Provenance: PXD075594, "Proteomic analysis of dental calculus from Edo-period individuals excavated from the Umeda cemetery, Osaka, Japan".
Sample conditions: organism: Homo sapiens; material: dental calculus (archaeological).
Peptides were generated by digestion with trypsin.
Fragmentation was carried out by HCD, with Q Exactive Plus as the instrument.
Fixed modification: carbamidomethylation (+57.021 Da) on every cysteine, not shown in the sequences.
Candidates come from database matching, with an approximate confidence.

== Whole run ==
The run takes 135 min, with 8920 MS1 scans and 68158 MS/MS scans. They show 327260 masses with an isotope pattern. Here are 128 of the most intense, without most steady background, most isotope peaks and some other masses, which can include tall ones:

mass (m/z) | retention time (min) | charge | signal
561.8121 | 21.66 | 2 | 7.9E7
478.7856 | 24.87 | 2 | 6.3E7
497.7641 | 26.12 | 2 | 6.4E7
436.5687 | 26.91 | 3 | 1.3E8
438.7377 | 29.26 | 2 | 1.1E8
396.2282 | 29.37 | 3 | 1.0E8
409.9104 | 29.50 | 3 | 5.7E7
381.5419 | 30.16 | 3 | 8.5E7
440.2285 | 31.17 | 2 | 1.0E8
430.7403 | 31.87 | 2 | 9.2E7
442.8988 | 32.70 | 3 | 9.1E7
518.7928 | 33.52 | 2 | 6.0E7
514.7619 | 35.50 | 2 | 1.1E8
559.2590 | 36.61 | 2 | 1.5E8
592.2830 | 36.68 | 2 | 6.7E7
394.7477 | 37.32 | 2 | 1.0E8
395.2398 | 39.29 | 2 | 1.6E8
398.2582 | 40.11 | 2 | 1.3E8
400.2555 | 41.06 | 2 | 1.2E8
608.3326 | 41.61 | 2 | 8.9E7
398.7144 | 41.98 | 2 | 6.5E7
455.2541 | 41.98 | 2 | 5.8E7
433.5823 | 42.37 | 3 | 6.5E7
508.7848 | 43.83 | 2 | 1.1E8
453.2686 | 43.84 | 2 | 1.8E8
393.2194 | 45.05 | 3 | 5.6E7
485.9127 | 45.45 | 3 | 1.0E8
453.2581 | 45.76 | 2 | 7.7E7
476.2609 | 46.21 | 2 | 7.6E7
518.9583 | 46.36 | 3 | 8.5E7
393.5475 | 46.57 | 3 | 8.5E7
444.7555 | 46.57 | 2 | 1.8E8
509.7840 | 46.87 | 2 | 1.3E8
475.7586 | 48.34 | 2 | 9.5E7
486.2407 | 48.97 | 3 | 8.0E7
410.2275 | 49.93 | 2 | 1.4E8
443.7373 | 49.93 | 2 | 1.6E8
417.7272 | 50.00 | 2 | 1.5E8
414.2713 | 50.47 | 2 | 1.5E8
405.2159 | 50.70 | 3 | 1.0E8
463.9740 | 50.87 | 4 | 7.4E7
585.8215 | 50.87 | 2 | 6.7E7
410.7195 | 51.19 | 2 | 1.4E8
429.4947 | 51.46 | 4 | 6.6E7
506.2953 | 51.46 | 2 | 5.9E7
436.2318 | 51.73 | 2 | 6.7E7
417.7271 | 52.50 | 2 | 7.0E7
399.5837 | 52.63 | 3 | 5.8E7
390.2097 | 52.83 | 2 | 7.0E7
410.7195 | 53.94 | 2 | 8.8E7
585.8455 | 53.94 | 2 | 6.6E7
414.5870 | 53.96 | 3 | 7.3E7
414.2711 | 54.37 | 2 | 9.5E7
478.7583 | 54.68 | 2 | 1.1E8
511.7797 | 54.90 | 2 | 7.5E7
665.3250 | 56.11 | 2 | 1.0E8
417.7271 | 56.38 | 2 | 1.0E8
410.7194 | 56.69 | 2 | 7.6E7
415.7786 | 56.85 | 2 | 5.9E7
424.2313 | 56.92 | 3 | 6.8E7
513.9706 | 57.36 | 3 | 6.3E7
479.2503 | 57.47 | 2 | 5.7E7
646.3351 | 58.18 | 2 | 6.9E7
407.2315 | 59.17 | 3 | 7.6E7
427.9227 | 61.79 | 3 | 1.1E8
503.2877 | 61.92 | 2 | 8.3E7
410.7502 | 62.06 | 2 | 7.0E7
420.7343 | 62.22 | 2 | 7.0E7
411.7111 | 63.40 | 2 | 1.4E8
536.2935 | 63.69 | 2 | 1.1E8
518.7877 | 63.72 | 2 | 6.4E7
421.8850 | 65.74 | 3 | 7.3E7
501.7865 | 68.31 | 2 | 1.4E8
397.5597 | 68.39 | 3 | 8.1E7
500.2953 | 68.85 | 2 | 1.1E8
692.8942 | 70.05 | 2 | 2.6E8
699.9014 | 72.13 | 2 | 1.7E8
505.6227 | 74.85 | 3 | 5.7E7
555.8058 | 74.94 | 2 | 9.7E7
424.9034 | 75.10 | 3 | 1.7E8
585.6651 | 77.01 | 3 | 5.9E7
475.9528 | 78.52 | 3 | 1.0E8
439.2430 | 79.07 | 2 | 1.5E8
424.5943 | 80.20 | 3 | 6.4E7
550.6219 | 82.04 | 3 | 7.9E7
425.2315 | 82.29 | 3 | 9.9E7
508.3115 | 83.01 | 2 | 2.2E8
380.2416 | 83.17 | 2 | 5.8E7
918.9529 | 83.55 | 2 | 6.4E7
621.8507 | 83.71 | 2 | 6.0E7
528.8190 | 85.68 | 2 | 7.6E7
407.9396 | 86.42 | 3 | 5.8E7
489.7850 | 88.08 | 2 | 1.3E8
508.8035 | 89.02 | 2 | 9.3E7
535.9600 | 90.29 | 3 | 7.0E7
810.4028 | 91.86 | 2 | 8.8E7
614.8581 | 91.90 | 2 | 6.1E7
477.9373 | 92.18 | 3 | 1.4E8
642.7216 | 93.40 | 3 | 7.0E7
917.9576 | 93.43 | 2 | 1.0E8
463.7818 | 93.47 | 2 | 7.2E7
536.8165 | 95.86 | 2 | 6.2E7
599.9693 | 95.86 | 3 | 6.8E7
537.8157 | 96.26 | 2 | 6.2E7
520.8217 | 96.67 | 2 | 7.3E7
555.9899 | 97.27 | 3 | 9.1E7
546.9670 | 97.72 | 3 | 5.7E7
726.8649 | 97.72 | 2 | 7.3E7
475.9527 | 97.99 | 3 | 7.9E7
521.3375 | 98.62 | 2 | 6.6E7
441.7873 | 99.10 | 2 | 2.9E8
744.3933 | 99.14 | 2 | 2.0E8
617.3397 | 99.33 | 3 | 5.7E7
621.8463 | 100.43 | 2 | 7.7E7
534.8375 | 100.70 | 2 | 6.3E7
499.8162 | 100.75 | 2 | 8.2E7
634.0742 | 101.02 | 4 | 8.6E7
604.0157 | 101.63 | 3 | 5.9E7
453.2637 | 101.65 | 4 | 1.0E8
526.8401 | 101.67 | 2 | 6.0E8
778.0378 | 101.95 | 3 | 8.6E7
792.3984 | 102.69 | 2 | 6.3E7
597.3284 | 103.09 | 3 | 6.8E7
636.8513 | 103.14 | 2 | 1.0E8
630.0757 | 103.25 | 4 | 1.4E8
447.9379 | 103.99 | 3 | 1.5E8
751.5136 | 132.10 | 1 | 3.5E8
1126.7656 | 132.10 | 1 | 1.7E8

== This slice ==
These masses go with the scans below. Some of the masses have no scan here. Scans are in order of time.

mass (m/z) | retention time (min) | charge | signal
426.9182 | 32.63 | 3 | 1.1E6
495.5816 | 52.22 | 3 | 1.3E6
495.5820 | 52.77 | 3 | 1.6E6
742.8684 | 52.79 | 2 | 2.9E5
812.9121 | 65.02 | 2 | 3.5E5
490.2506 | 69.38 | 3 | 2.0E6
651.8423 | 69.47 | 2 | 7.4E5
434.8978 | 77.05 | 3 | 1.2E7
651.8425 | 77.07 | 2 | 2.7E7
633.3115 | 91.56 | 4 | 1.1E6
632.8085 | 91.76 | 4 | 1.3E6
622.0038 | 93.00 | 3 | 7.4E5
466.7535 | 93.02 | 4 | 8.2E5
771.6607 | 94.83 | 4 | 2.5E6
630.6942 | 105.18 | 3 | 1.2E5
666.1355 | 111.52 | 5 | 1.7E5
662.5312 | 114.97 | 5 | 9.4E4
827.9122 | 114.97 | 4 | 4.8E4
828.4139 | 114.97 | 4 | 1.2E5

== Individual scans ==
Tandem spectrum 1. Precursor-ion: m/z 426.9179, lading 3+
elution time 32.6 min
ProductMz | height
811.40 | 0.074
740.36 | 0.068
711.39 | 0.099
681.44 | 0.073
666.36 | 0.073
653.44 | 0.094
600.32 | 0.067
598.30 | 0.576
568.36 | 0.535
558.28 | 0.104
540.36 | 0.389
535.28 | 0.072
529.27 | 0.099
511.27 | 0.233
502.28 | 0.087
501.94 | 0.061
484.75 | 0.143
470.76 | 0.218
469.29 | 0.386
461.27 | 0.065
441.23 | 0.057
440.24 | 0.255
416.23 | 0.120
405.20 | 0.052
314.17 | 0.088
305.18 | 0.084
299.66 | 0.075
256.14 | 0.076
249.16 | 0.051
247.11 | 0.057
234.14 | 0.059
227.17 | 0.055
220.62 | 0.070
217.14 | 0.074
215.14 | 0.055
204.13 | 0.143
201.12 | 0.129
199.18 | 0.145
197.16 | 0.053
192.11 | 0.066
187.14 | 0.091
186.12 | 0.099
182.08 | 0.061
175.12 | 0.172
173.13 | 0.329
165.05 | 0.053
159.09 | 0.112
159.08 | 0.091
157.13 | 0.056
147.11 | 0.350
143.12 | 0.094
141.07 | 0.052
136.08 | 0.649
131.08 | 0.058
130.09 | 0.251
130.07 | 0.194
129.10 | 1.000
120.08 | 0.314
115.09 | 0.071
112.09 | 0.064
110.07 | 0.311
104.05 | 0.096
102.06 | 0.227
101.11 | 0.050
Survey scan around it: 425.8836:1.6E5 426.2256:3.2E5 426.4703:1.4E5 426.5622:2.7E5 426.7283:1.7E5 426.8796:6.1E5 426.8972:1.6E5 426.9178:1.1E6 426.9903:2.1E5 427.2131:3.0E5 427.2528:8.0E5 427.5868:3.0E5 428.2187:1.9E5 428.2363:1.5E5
Ions assigned: 175.12 = y1 +R, 192.11 = y3++ +HA, 440.24 = y4 +G, 220.62 = y4++, 511.27 = y5 +A, 256.14 = y5++, 598.30 = y6 +S, 299.66 = y6++, 711.39 = y7 +L, 469.29 = b5, 568.36 = b6 +V, 681.44 = b7 +L, 540.36 = a6, 653.44 = a7, 110.07 = imm. H, 112.09 = imm. R-NH3
Candidate: RLAAGVLSAGHAR - 0.99

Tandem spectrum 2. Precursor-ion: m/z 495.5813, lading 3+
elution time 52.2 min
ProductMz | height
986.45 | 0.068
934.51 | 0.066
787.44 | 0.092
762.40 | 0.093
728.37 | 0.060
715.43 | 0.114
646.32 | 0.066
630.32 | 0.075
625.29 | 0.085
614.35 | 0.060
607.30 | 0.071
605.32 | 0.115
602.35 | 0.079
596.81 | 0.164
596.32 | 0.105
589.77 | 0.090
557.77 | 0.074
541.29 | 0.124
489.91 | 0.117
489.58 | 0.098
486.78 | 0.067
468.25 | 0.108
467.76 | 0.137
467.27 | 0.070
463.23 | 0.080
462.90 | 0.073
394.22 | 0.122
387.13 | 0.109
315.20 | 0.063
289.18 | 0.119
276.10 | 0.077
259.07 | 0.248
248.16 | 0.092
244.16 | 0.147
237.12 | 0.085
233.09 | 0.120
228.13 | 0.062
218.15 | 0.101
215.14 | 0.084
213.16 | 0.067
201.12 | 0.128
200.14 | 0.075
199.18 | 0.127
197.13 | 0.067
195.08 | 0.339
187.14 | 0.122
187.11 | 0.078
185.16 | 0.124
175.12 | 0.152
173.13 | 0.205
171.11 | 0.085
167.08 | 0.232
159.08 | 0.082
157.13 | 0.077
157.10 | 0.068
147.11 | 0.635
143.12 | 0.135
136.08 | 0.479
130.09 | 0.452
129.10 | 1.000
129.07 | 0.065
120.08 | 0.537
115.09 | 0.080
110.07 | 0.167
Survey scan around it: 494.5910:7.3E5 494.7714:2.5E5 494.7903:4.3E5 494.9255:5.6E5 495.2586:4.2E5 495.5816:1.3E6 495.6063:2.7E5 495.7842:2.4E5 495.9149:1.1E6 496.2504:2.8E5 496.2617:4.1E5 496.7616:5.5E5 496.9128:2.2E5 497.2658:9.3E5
Ions assigned: 147.11 = y1 +K, 218.15 = y2 +A, 289.18 = y3 +A, 787.44 = y8, 394.22 = y8++, 934.51 = y9 +F, 467.76 = y9++, 541.29 = y10++ +F, 605.32 = y11++ +Q, 276.10 = b2 +QM[Oxidation], 129.10 = y1-H2O, 130.09 = y1-NH3, 200.14 = y2-H2O, 201.12 = y2-NH3, 596.81 = y11-NH3++, 259.07 = b2-NH3, 387.13 = b3-NH3, 589.77 = b10-H2O++, 625.29 = b11-H2O++, 489.58 = p-H2O+++, 489.91 = p-NH3+++, 120.08 = imm. F
Candidate: QM[Oxidation]QFFGARVN[Deamidated]AAK - 0.90

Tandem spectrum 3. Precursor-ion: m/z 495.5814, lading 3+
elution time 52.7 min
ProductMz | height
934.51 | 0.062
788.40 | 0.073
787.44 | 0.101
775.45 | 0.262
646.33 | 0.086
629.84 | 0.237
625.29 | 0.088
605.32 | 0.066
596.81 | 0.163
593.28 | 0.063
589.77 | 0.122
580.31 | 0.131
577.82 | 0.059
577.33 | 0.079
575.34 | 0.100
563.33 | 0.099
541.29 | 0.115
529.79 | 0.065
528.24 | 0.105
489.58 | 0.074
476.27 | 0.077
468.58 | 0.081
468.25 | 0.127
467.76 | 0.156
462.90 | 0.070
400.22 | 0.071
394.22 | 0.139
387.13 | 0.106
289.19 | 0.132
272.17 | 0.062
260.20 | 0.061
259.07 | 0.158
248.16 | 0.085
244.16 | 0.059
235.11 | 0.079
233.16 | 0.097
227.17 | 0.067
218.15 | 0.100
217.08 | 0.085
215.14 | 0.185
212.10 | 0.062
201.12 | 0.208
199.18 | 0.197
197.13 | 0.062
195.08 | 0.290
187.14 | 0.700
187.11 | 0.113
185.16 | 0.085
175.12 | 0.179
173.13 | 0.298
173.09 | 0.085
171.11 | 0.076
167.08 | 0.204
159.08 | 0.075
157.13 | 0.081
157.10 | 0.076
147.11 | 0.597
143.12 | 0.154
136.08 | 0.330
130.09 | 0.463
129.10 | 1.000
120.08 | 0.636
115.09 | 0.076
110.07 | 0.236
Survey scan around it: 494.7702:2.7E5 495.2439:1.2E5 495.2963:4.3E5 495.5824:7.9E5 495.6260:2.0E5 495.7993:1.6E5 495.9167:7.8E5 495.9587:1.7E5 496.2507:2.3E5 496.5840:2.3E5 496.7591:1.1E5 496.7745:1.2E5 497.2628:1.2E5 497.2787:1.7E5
The same precursor as scan 2. Shared peaks include scan 2's y2, y3, y8, y8++, y9, y9++, y10++ and y11++.
Ions assigned: 147.11 = y1 +K, 218.15 = y2 +A, 289.19 = y3 +A, 787.44 = y8, 394.22 = y8++, 934.51 = y9 +F, 467.76 = y9++, 541.29 = y10++ +F, 605.32 = y11++ +Q, 129.10 = y1-H2O, 130.09 = y1-NH3, 201.12 = y2-NH3, 596.81 = y11-NH3++, 212.10 = b2-CH4SO, 259.07 = b2-NH3, 387.13 = b3-NH3, 589.77 = b10-H2O++, 625.29 = b11-H2O++, 489.58 = p-H2O+++, 120.08 = imm. F
Candidate: QM[Oxidation]QFFGARVN[Deamidated]AAK - 0.95

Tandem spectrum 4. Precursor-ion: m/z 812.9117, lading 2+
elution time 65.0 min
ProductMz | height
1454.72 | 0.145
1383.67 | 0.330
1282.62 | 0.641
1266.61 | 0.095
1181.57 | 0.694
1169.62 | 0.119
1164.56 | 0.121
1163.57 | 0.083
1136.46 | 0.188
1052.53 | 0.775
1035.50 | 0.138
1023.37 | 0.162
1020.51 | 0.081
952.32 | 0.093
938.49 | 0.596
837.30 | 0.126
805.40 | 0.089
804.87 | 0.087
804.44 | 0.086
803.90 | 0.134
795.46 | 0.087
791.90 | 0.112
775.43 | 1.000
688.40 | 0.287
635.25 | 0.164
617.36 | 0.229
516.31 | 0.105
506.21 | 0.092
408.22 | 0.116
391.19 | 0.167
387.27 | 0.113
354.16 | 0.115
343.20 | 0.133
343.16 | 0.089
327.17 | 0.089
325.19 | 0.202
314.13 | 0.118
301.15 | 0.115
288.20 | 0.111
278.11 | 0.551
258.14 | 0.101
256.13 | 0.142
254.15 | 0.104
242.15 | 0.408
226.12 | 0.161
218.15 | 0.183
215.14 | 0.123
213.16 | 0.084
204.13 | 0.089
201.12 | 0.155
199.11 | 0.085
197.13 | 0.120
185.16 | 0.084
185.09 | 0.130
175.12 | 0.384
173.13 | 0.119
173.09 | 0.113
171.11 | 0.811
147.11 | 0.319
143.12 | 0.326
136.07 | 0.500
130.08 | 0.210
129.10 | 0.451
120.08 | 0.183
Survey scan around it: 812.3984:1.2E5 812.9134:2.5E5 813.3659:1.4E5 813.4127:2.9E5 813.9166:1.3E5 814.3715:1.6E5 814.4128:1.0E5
Ions assigned: 175.12 = y1 +R, 288.20 = y2 +L, 387.27 = y3 +V, 516.31 = y4 +E, 617.36 = y5 +T, 688.40 = y6 +A, 775.43 = y7 +S, 938.49 = y8 +Y, 1052.53 = y9 +N, 1181.57 = y10 +E, 1282.62 = y11 +T, 1383.67 = y12 +T, 1454.72 = y13 +A, 171.11 = b2 +VA, 242.15 = b3 +A, 343.20 = b4 +T, 1035.50 = y9-NH3, 1163.57 = y10-H2O, 325.19 = b4-H2O, 143.12 = a2, 803.90 = p-H2O++, 173.09 = internal-AT, 185.16 = internal-VL-CO, 213.16 = internal-VL, 278.11 = internal-NY, 136.07 = imm. Y
Candidate: VAATTENYSATEVLR - 0.99

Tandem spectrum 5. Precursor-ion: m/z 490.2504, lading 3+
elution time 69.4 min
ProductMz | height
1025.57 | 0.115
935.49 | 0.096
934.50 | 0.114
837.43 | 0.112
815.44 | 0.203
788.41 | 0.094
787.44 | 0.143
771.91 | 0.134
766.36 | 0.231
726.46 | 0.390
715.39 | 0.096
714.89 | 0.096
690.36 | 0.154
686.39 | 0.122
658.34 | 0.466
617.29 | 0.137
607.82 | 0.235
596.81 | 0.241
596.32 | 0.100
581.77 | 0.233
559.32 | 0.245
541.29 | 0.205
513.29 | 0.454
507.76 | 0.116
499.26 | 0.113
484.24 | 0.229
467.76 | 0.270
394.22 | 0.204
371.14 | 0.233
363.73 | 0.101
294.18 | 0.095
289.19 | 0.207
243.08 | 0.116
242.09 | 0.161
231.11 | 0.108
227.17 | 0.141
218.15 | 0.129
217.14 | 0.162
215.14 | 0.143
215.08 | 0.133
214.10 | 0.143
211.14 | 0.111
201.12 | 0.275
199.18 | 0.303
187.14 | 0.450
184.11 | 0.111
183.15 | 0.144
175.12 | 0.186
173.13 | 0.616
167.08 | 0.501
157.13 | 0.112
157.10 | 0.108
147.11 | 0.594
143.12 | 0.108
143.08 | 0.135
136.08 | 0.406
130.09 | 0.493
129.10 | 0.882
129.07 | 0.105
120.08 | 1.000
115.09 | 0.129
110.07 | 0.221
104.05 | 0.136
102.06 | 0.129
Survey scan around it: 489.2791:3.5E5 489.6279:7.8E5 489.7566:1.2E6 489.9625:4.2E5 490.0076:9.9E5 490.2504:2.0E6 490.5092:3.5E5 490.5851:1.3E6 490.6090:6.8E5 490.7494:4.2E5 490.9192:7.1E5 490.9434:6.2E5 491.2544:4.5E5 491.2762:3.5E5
Relative to scan 2, this peptide measures about 15.99 Da lighter. The peaks in common include that scan's y1, y2, y3, y8, y8++, y9, y9++ and y10++.
Ions assigned: 147.11 = y1 +K, 218.15 = y2 +A, 289.19 = y3 +A, 787.44 = y8, 394.22 = y8++, 934.50 = y9 +F, 467.76 = y9++, 541.29 = y10++ +F, 129.10 = y1-H2O, 130.09 = y1-NH3, 201.12 = y2-NH3, 596.81 = y11-NH3++, 242.09 = b2-H2O, 243.08 = b2-NH3, 371.14 = b3-NH3, 581.77 = b10-H2O++, 617.29 = b11-H2O++, 484.24 = p-H2O+++, 104.05 = imm. M, 120.08 = imm. F
Candidate: QMQFFGARVN[Deamidated]AAK - 0.90

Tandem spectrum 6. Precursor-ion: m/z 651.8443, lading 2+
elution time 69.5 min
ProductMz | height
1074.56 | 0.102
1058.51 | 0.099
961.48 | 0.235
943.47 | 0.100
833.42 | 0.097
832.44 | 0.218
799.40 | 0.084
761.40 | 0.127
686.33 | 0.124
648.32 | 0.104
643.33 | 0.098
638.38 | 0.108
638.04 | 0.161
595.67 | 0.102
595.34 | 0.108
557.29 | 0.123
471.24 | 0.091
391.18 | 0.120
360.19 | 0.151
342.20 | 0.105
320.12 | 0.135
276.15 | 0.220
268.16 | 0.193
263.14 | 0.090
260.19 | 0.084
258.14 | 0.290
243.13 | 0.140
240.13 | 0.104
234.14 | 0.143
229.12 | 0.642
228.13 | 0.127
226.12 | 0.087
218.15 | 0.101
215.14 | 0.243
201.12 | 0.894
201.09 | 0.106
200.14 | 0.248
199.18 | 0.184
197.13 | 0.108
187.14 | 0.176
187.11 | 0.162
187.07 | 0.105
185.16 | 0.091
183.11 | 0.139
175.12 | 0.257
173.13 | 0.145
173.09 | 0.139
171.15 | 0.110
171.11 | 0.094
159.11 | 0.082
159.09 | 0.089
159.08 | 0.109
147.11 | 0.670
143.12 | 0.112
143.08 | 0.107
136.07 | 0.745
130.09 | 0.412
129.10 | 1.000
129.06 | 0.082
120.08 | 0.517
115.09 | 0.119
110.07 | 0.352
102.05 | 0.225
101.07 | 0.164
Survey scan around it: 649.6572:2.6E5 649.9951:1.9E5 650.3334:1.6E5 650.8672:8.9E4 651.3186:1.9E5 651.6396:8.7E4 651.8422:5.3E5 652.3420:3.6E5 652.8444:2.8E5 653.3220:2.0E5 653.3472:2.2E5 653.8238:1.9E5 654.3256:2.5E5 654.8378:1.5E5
Ions assigned: 147.11 = y1 +K, 276.15 = y2 +E, 391.18 = y3 +D, 648.32 = y5 +KE, 761.40 = y6 +L, 832.44 = y7 +A, 961.48 = y8 +E, 1074.56 = y9 +I, 229.12 = b2 +DL, 342.20 = b3 +I, 471.24 = b4 +E, 129.10 = y1-H2O, 130.09 = y1-NH3, 258.14 = y2-H2O, 943.47 = y8-H2O, 201.12 = a2, 643.33 = p-NH3++, 102.05 = imm. E
Candidate: DLIEALKEDEK - 0.99

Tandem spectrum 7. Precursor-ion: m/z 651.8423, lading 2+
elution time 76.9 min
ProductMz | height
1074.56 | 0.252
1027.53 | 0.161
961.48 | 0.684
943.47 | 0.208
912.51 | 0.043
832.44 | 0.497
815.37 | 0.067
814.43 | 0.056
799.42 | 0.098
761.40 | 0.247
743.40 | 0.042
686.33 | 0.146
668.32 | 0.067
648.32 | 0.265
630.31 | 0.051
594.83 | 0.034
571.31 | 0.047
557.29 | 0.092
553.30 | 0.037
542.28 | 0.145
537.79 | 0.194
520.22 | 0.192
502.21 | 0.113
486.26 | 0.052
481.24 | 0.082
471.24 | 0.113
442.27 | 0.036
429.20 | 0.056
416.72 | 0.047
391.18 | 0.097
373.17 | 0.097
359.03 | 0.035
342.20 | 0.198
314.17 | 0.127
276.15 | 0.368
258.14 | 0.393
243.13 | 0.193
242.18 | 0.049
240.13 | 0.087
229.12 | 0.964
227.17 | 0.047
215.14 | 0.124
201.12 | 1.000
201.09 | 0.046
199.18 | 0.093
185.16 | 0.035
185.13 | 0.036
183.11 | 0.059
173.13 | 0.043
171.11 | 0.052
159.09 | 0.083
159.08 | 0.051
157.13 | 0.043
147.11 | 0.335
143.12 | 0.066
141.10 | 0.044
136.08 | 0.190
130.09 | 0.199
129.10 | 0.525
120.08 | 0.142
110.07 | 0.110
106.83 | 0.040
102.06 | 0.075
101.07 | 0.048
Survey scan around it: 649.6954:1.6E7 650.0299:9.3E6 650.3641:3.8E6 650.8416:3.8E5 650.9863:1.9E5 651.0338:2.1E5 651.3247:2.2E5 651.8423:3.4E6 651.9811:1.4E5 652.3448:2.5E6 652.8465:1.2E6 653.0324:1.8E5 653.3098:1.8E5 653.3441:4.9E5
Same precursor as scan 6, but 7 min later. Shared peaks include scan 6's y1, y2, y3, y5, y6, y7, y8 and y9.
Ions assigned: 147.11 = y1 +K, 276.15 = y2 +E, 391.18 = y3 +D, 520.22 = y4 +E, 648.32 = y5 +K, 761.40 = y6 +L, 832.44 = y7 +A, 416.72 = y7++, 961.48 = y8 +E, 481.24 = y8++, 1074.56 = y9 +I, 537.79 = y9++, 229.12 = b2 +DL, 342.20 = b3 +I, 471.24 = b4 +E, 542.28 = b5 +A, 912.51 = b8 +LKE, 1027.53 = b9 +D, 129.10 = y1-H2O, 130.09 = y1-NH3, 258.14 = y2-H2O, 373.17 = y3-H2O, 502.21 = y4-H2O, 630.31 = y5-H2O, 743.40 = y6-H2O, 814.43 = y7-H2O, 943.47 = y8-H2O, 201.12 = a2, 157.13 = internal-AL-CO, 185.13 = internal-AL, 199.18 = internal-LI-CO, 201.09 = internal-EA, 215.14 = internal-IE-CO, 227.17 = internal-LI, 242.18 = internal-LK, 243.13 = internal-IE, 314.17 = internal-IEA, 442.27 = internal-EALK, 486.26 = internal-LKED, 102.06 = imm. E
Candidate: DLIEALKEDEK - 0.99

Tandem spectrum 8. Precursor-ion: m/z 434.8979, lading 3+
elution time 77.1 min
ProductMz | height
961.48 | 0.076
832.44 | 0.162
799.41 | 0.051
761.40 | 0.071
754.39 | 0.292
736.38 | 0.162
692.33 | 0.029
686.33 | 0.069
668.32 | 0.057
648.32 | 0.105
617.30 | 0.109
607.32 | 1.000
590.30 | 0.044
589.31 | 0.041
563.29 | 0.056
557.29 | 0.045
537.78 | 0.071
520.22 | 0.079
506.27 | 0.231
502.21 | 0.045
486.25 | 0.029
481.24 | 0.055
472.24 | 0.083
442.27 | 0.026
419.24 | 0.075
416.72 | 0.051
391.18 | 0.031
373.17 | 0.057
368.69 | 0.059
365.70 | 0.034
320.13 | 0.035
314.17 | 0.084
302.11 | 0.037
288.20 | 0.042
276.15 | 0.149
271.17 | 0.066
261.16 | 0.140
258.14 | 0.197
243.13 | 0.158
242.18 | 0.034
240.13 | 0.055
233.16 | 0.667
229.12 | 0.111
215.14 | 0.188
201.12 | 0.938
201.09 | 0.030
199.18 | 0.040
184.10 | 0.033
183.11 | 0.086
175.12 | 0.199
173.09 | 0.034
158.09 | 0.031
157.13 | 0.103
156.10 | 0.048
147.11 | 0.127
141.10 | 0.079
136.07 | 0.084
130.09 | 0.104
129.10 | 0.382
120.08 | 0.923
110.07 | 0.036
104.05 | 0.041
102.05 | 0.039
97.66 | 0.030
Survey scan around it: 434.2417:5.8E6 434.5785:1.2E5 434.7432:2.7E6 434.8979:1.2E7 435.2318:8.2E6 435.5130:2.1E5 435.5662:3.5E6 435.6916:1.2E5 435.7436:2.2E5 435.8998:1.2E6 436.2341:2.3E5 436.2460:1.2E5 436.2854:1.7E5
The same neutral mass as scan 7, at another charge and at about the same time. The peaks in common include that scan's y4, y5, y6, y7, y7++, y8, y8++ and y9++.
Ions assigned: 147.11 = y1 +K, 276.15 = y2 +E, 391.18 = y3 +D, 520.22 = y4 +E, 648.32 = y5 +K, 761.40 = y6 +L, 832.44 = y7 +A, 416.72 = y7++, 961.48 = y8 +E, 481.24 = y8++, 537.78 = y9++ +I, 229.12 = b2 +DL, 129.10 = y1-H2O, 130.09 = y1-NH3, 258.14 = y2-H2O, 373.17 = y3-H2O, 502.21 = y4-H2O, 472.24 = y8-H2O++, 201.12 = a2, 314.17 = internal-IEA, 486.25 = internal-LKED, 102.05 = imm. E
Candidate: DLIEALKEDEK - 0.99

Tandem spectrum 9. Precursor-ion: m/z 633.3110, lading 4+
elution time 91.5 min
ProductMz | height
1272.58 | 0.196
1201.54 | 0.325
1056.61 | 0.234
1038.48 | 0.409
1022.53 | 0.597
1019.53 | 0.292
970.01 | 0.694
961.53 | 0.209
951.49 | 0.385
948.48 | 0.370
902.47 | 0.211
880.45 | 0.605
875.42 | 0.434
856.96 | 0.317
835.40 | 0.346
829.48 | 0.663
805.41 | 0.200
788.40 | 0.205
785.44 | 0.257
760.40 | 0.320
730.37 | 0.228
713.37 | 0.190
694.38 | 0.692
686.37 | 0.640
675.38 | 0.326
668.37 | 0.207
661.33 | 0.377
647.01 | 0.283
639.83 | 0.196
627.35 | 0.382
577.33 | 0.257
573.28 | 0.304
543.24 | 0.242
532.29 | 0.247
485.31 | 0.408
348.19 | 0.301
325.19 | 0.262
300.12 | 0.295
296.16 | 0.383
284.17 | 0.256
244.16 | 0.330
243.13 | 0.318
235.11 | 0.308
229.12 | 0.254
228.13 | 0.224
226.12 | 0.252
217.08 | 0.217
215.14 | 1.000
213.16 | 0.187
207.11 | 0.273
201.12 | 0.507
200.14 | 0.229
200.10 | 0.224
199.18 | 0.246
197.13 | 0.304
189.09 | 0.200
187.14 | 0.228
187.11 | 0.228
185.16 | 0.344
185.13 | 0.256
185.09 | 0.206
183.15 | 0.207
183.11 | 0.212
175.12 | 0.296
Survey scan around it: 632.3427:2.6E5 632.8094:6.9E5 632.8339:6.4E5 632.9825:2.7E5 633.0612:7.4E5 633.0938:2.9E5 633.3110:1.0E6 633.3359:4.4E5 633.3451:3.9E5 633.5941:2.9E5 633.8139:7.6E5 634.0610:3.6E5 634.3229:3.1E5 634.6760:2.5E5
Ions assigned: 284.17 = y2 +HK, 532.29 = y4 +TF, 661.33 = y5 +E, 760.40 = y6 +V, 875.42 = y7 +D, 1038.48 = y8 +Y, 1201.54 = y9 +Y, 1272.58 = y10 +A, 573.28 = b5, 686.37 = b6 +L, 785.44 = b7 +V, 668.37 = b6-H2O
Candidate: LKDTDLVPSDTAAYYDVETFHK as its M+2 isotope - 0.99

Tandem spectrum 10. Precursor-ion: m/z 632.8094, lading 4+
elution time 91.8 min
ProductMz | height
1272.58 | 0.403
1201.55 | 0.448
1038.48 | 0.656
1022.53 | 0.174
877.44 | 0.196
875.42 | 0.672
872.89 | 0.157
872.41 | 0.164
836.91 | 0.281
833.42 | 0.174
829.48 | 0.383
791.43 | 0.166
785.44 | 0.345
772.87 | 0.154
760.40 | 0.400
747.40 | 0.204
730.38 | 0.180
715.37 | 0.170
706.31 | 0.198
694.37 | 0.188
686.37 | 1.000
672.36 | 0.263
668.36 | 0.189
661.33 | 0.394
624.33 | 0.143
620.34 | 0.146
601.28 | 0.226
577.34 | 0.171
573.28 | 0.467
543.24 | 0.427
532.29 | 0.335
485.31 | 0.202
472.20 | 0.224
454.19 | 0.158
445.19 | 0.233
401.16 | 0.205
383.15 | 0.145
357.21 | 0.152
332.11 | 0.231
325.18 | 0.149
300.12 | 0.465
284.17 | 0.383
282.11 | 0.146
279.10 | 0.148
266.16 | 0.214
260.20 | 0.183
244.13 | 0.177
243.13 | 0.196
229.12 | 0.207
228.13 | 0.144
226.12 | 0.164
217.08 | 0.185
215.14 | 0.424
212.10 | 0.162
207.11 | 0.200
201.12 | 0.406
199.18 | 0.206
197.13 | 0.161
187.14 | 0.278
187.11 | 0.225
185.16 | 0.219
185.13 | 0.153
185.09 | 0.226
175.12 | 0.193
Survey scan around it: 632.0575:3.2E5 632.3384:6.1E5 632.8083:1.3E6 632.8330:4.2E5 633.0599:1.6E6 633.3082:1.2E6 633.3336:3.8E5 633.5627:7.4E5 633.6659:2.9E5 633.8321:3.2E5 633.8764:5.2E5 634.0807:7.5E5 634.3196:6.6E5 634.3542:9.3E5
Ions assigned: 284.17 = y2 +HK, 532.29 = y4 +TF, 661.33 = y5 +E, 760.40 = y6 +V, 875.42 = y7 +D, 1038.48 = y8 +Y, 1201.55 = y9 +Y, 601.28 = y9++, 1272.58 = y10 +A, 357.21 = b3 +LKD, 573.28 = b5 +TD, 686.37 = b6 +L, 785.44 = b7 +V, 266.16 = y2-H2O, 668.36 = b6-H2O, 226.12 = internal-TAA-H2O, 244.13 = internal-TAA, 282.11 = internal-PSD-H2O, 300.12 = internal-PSD, 332.11 = internal-DTD, 401.16 = internal-PSDT, 445.19 = internal-DTDL, 472.20 = internal-PSDTA, 543.24 = internal-PSDTAA
Candidate: LKDTDLVPSDTAAYYDVETFHK - 0.99

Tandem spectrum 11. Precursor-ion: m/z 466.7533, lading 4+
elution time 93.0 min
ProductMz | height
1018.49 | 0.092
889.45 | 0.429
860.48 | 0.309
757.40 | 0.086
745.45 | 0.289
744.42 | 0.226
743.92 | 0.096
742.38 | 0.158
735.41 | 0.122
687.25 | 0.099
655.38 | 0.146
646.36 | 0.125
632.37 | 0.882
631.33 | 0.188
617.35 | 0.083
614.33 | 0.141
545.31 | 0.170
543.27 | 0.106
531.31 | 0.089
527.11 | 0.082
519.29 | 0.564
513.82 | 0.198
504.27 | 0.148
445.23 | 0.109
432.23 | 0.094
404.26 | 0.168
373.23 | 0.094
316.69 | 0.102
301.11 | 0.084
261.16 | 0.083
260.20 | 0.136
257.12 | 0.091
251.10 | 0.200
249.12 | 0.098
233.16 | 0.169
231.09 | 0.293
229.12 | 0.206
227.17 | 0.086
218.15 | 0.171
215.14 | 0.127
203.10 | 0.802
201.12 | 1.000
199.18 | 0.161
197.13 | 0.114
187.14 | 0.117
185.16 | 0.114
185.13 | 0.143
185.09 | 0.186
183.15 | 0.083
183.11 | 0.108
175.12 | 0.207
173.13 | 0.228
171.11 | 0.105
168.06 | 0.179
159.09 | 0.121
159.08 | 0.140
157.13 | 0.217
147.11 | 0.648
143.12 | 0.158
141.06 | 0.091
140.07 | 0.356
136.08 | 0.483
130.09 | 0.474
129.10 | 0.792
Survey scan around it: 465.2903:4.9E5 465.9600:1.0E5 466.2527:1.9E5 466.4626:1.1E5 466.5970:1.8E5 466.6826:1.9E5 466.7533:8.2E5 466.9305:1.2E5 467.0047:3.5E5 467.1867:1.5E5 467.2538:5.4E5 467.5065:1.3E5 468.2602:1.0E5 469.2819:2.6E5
Ions assigned: 147.11 = y1 +K, 404.26 = y3 +RT, 519.29 = y4 +D, 632.37 = y5 +L, 316.69 = y5++, 745.45 = y6 +L, 373.23 = y6++, 860.48 = y7 +D, 743.92 = y12++, 231.09 = b2 +TE, 129.10 = y1-H2O, 130.09 = y1-NH3, 735.41 = y12-NH3++, 757.40 = b6-H2O, 203.10 = a2, 432.23 = internal-FQR
Candidate: TEFQRITQDLLDRTK - 0.99

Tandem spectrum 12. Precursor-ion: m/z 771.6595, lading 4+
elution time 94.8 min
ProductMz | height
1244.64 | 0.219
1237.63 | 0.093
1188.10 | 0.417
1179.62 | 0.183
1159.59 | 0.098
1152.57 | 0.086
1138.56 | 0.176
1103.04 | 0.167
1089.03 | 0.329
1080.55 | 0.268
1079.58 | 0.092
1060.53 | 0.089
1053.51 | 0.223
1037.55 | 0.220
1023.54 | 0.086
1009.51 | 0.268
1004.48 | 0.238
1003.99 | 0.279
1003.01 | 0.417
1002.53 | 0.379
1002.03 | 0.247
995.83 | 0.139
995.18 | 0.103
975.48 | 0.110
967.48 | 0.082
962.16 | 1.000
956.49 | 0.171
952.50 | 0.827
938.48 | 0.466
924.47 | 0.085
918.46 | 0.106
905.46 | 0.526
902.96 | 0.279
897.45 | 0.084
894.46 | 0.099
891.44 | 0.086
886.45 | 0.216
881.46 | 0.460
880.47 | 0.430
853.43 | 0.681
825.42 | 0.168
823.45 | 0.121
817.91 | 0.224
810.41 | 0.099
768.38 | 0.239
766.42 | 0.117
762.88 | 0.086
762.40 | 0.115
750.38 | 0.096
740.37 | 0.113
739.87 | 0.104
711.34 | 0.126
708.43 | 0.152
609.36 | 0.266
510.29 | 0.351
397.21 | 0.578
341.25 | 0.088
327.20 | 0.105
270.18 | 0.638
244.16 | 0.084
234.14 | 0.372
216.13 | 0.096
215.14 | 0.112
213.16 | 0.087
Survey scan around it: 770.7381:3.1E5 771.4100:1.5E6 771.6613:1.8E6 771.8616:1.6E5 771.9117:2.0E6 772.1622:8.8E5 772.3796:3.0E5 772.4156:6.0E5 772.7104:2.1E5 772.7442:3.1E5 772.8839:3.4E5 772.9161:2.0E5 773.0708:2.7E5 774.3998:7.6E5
Ions assigned: 234.14 = y2 +SK, 397.21 = y3 +Y, 510.29 = y4 +I, 609.36 = y5 +V, 708.43 = y6 +V, 823.45 = y7 +D, 880.47 = y8 +G, 1009.51 = y9 +E, 1080.55 = y10 +A, 1179.62 = y11 +V, 1002.53 = y19++, 886.45 = y25+++, 905.46 = y26+++ +G, 938.48 = y27+++ +V, 962.16 = y28+++ +A, 995.18 = y29+++ +V, 270.18 = b3 +VVA, 1079.58 = b11, 952.50 = b19++, 1002.03 = b20++ +V, 1037.55 = b21++ +A, 1188.10 = b24++ +EGD, 1237.63 = b25++ +V, 825.42 = b25+++, 216.13 = y2-H2O, 213.16 = internal-VI, 327.20 = internal-VAVG
Candidate: VVAVGPGRIDDSGNRVPVDVAEGDVVIYSK as its M+1 isotope - 0.90

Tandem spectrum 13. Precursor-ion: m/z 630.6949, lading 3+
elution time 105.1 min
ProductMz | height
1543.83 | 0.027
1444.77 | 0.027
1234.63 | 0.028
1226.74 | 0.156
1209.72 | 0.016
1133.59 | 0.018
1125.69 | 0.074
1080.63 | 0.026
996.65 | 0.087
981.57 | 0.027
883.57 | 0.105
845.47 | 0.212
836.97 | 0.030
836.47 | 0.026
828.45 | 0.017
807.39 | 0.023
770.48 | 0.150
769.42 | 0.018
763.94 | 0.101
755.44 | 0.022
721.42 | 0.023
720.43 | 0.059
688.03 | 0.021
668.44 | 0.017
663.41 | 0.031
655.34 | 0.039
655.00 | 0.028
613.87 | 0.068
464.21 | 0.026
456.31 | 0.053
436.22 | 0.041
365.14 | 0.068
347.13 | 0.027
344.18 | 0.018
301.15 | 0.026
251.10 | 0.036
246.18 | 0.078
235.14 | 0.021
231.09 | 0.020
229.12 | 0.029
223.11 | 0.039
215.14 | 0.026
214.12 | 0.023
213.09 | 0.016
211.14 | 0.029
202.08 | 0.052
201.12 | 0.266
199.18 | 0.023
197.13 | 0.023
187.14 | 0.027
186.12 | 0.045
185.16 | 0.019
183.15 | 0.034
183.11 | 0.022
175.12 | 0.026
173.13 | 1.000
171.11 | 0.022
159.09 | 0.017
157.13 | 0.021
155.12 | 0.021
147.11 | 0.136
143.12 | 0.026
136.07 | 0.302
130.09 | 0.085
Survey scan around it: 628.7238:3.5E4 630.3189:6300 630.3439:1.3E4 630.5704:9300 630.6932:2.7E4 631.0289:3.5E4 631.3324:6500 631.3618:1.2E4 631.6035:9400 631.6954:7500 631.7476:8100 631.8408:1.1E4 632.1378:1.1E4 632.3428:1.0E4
Ions assigned: 147.11 = y1 +K, 246.18 = y2 +V, 456.31 = y4 +PL, 770.48 = y7 +GRT, 883.57 = y8 +I, 996.65 = y9 +L, 1125.69 = y10 +E, 1226.74 = y11 +T, 613.87 = y11++, 663.41 = y12++ +V, 720.43 = y13++ +N, 763.94 = y14++ +S, 845.47 = y15++ +Y, 201.12 = b2 +TV, 130.09 = y1-NH3, 1209.72 = y11-NH3, 836.47 = y15-H2O++, 836.97 = y15-NH3++, 183.11 = b2-H2O, 173.13 = a2, 143.12 = internal-IG-CO, 171.11 = internal-IG, 183.15 = internal-PL-CO, 186.12 = internal-NV-CO, 202.08 = internal-SN, 211.14 = internal-PL, 213.09 = internal-TE-H2O, 214.12 = internal-NV, 223.11 = internal-YS-CO, 231.09 = internal-TE, 251.10 = internal-YS, 301.15 = internal-SNV, 344.18 = internal-TEL, 347.13 = internal-YSN-H2O, 365.14 = internal-YSN, 464.21 = internal-VYSN, 136.07 = imm. Y
Candidate: TVYSNVTELIGRTPLVK - 0.99

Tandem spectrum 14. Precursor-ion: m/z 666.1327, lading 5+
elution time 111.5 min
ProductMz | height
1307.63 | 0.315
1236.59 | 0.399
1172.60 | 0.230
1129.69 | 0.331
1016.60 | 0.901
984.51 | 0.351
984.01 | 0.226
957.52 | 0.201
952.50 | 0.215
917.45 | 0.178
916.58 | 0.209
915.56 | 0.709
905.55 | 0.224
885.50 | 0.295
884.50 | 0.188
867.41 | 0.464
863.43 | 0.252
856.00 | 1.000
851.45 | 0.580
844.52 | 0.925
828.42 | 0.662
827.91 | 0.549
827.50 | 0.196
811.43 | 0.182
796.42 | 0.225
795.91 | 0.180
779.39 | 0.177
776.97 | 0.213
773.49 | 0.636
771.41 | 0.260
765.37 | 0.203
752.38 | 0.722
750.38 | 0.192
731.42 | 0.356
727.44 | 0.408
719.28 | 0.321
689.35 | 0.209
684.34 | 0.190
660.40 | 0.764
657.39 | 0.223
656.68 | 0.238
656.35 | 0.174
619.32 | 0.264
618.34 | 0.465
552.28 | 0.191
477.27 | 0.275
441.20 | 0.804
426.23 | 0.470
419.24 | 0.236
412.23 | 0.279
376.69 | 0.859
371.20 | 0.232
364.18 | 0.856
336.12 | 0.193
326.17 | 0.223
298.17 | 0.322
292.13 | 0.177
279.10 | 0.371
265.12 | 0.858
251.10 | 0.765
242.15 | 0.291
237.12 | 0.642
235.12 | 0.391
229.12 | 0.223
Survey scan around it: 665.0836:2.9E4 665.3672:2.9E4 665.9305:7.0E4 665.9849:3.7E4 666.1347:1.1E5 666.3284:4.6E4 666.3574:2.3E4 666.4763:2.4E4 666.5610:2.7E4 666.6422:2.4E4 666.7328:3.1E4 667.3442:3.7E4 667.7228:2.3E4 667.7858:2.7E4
Ions assigned: 371.20 = y3 +HSK, 750.38 = y6 +ELH, 1236.59 = y10, 1307.63 = y11 +A, 779.39 = y13++ +HI, 827.91 = y14++ +P, 552.28 = y14+++, 863.43 = y15++ +A, 984.01 = y18++ +GAL, 656.35 = y18+++, 265.12 = b2 +TY, 364.18 = b3 +V, 477.27 = b4 +L, 689.35 = b6 +PD, 917.45 = b8 +LD, 1172.60 = y10-CH4SO, 795.91 = y14-CH4SO++, 237.12 = a2, 242.15 = internal-GAL, 292.13 = internal-YGA, 326.17 = internal-LPD, 336.12 = internal-DYG, 419.24 = internal-LAPH, 441.20 = internal-PDLD, 719.28 = internal-PDLDYD, 656.68 = y18+++ M+1, 796.42 = y14-CH4SO++ M+1, 828.42 = y14++ M+1, 984.51 = y18++ M+1
Candidate: TYVLPDLDYDYGALAPHIAPEIM[Oxidation]ELHHSK as its M+2 isotope - 0.85 or TYVLPDLDYDYGALAPHIAP[Oxidation]EIMELHHSK as its M+2 isotope - 0.05
Too few site-determining ions to place the modification firmly.

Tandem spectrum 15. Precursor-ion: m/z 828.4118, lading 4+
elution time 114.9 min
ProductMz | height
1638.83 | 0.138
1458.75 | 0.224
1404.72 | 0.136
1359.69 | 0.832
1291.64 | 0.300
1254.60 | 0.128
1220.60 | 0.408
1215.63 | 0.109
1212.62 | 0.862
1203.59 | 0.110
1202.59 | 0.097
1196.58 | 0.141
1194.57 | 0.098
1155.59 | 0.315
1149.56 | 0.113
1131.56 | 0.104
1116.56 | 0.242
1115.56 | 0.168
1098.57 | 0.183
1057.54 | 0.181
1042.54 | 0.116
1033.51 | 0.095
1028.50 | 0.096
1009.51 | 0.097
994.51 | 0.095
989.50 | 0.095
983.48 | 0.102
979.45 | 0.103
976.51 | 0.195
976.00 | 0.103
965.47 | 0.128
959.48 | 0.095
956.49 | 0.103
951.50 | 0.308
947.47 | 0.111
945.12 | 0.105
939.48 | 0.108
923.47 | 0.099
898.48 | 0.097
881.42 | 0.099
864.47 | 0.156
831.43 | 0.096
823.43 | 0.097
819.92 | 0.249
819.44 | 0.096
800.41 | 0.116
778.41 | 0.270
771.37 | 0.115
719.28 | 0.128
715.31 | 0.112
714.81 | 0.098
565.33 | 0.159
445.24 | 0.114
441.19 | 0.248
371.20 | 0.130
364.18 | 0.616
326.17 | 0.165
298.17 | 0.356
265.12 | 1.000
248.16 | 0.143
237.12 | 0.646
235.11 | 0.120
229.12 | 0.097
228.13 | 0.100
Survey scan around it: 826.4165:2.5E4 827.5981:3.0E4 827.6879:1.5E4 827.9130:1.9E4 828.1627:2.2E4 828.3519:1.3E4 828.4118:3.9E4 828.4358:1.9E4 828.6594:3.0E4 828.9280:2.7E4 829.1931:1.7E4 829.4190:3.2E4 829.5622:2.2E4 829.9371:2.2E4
Ions assigned: 371.20 = y3 +HSK, 881.42 = y7, 994.51 = y8 +I, 1220.60 = y10 +PE, 1291.64 = y11 +A, 1404.72 = y12 +I, 1638.83 = y14 +PH, 819.92 = y14++, 976.00 = y18++, 1057.54 = y19++ +Y, 1196.58 = y21++ +YD, 265.12 = b2 +TY, 364.18 = b3 +V, 976.51 = y8-H2O, 1202.59 = y10-H2O, 1203.59 = y10-NH3, 237.12 = a2, 326.17 = internal-LPD, 441.19 = internal-PDLD
Candidate: TYVLPDLDYDYGALAPHIAPEIMELHHSK as its M+2 isotope - 0.90

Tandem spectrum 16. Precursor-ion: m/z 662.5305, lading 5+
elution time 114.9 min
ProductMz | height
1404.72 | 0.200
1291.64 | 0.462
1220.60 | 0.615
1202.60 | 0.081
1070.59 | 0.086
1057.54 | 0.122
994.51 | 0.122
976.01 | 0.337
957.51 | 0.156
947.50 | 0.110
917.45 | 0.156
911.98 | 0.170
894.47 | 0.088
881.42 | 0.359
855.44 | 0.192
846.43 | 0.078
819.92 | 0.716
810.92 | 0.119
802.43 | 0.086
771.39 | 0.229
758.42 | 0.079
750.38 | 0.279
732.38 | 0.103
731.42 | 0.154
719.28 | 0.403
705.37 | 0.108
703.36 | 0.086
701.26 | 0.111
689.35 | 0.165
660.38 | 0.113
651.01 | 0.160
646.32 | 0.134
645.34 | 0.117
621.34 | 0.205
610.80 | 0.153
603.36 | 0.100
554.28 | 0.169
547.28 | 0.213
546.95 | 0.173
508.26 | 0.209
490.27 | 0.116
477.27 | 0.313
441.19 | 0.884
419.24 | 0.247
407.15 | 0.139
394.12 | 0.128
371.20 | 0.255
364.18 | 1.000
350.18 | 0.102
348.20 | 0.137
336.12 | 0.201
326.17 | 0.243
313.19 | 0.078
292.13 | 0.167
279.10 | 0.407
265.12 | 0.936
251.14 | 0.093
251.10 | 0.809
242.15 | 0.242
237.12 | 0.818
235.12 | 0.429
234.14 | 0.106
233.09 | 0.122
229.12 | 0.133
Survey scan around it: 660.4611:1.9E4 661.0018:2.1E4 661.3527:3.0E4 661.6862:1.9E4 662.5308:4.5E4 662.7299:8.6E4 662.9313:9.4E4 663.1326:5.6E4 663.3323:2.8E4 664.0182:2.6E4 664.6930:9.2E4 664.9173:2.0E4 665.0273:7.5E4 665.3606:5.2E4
Ions assigned: 234.14 = y2 +SK, 371.20 = y3 +H, 508.26 = y4 +H, 621.34 = y5 +L, 750.38 = y6 +E, 881.42 = y7 +M, 994.51 = y8 +I, 1220.60 = y10 +PE, 610.80 = y10++, 1291.64 = y11 +A, 646.32 = y11++, 1404.72 = y12 +I, 771.39 = y13++ +H, 819.92 = y14++ +P, 546.95 = y14+++, 855.44 = y15++ +A, 911.98 = y16++ +L, 947.50 = y17++ +A, 976.01 = y18++ +G, 651.01 = y18+++, 1057.54 = y19++ +Y, 705.37 = y19+++, 265.12 = b2 +TY, 364.18 = b3 +V, 477.27 = b4 +L, 689.35 = b6 +PD, 802.43 = b7 +L, 917.45 = b8 +D, 1202.60 = y10-H2O, 810.92 = y14-H2O++, 846.43 = y15-H2O++, 237.12 = a2, 229.12 = internal-DL, 235.12 = internal-PH, 242.15 = internal-GAL, 251.10 = internal-DY-CO, 279.10 = internal-DY, 292.13 = internal-YGA, 313.19 = internal-GALA, 326.17 = internal-LPD, 336.12 = internal-DYG, 348.20 = internal-PHI, 394.12 = internal-DYD, 407.15 = internal-DYGA, 419.24 = internal-LAPH, 441.19 = internal-PDLD, 719.28 = internal-PDLDYD, 547.28 = y14+++ M+1
Candidate: TYVLPDLDYDYGALAPHIAPEIMELHHSK - 0.99

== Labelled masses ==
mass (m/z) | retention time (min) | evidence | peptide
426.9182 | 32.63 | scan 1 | RLAAGVLSAGHAR
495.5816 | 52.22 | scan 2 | QM[Oxidation]QFFGARVN[Deamidated]AAK
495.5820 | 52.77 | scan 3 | QM[Oxidation]QFFGARVN[Deamidated]AAK
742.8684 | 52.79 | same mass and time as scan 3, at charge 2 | QM[Oxidation]QFFGARVN[Deamidated]AAK
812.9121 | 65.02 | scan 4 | VAATTENYSATEVLR
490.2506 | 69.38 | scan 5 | QMQFFGARVN[Deamidated]AAK
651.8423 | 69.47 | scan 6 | DLIEALKEDEK
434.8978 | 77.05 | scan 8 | DLIEALKEDEK
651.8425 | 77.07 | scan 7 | DLIEALKEDEK
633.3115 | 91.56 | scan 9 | LKDTDLVPSDTAAYYDVETFHK as its M+2 isotope
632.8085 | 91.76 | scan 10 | LKDTDLVPSDTAAYYDVETFHK
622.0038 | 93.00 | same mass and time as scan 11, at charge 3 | TEFQRITQDLLDRTK
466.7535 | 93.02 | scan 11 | TEFQRITQDLLDRTK
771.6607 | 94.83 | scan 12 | VVAVGPGRIDDSGNRVPVDVAEGDVVIYSK as its M+1 isotope
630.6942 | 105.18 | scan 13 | TVYSNVTELIGRTPLVK
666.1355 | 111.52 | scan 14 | TYVLPDLDYDYGALAPHIAPEIM[Oxidation]ELHHSK as its M+2 isotope (site uncertain)
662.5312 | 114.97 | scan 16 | TYVLPDLDYDYGALAPHIAPEIMELHHSK
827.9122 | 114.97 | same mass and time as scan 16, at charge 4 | TYVLPDLDYDYGALAPHIAPEIMELHHSK
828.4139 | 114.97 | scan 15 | TYVLPDLDYDYGALAPHIAPEIMELHHSK as its M+2 isotope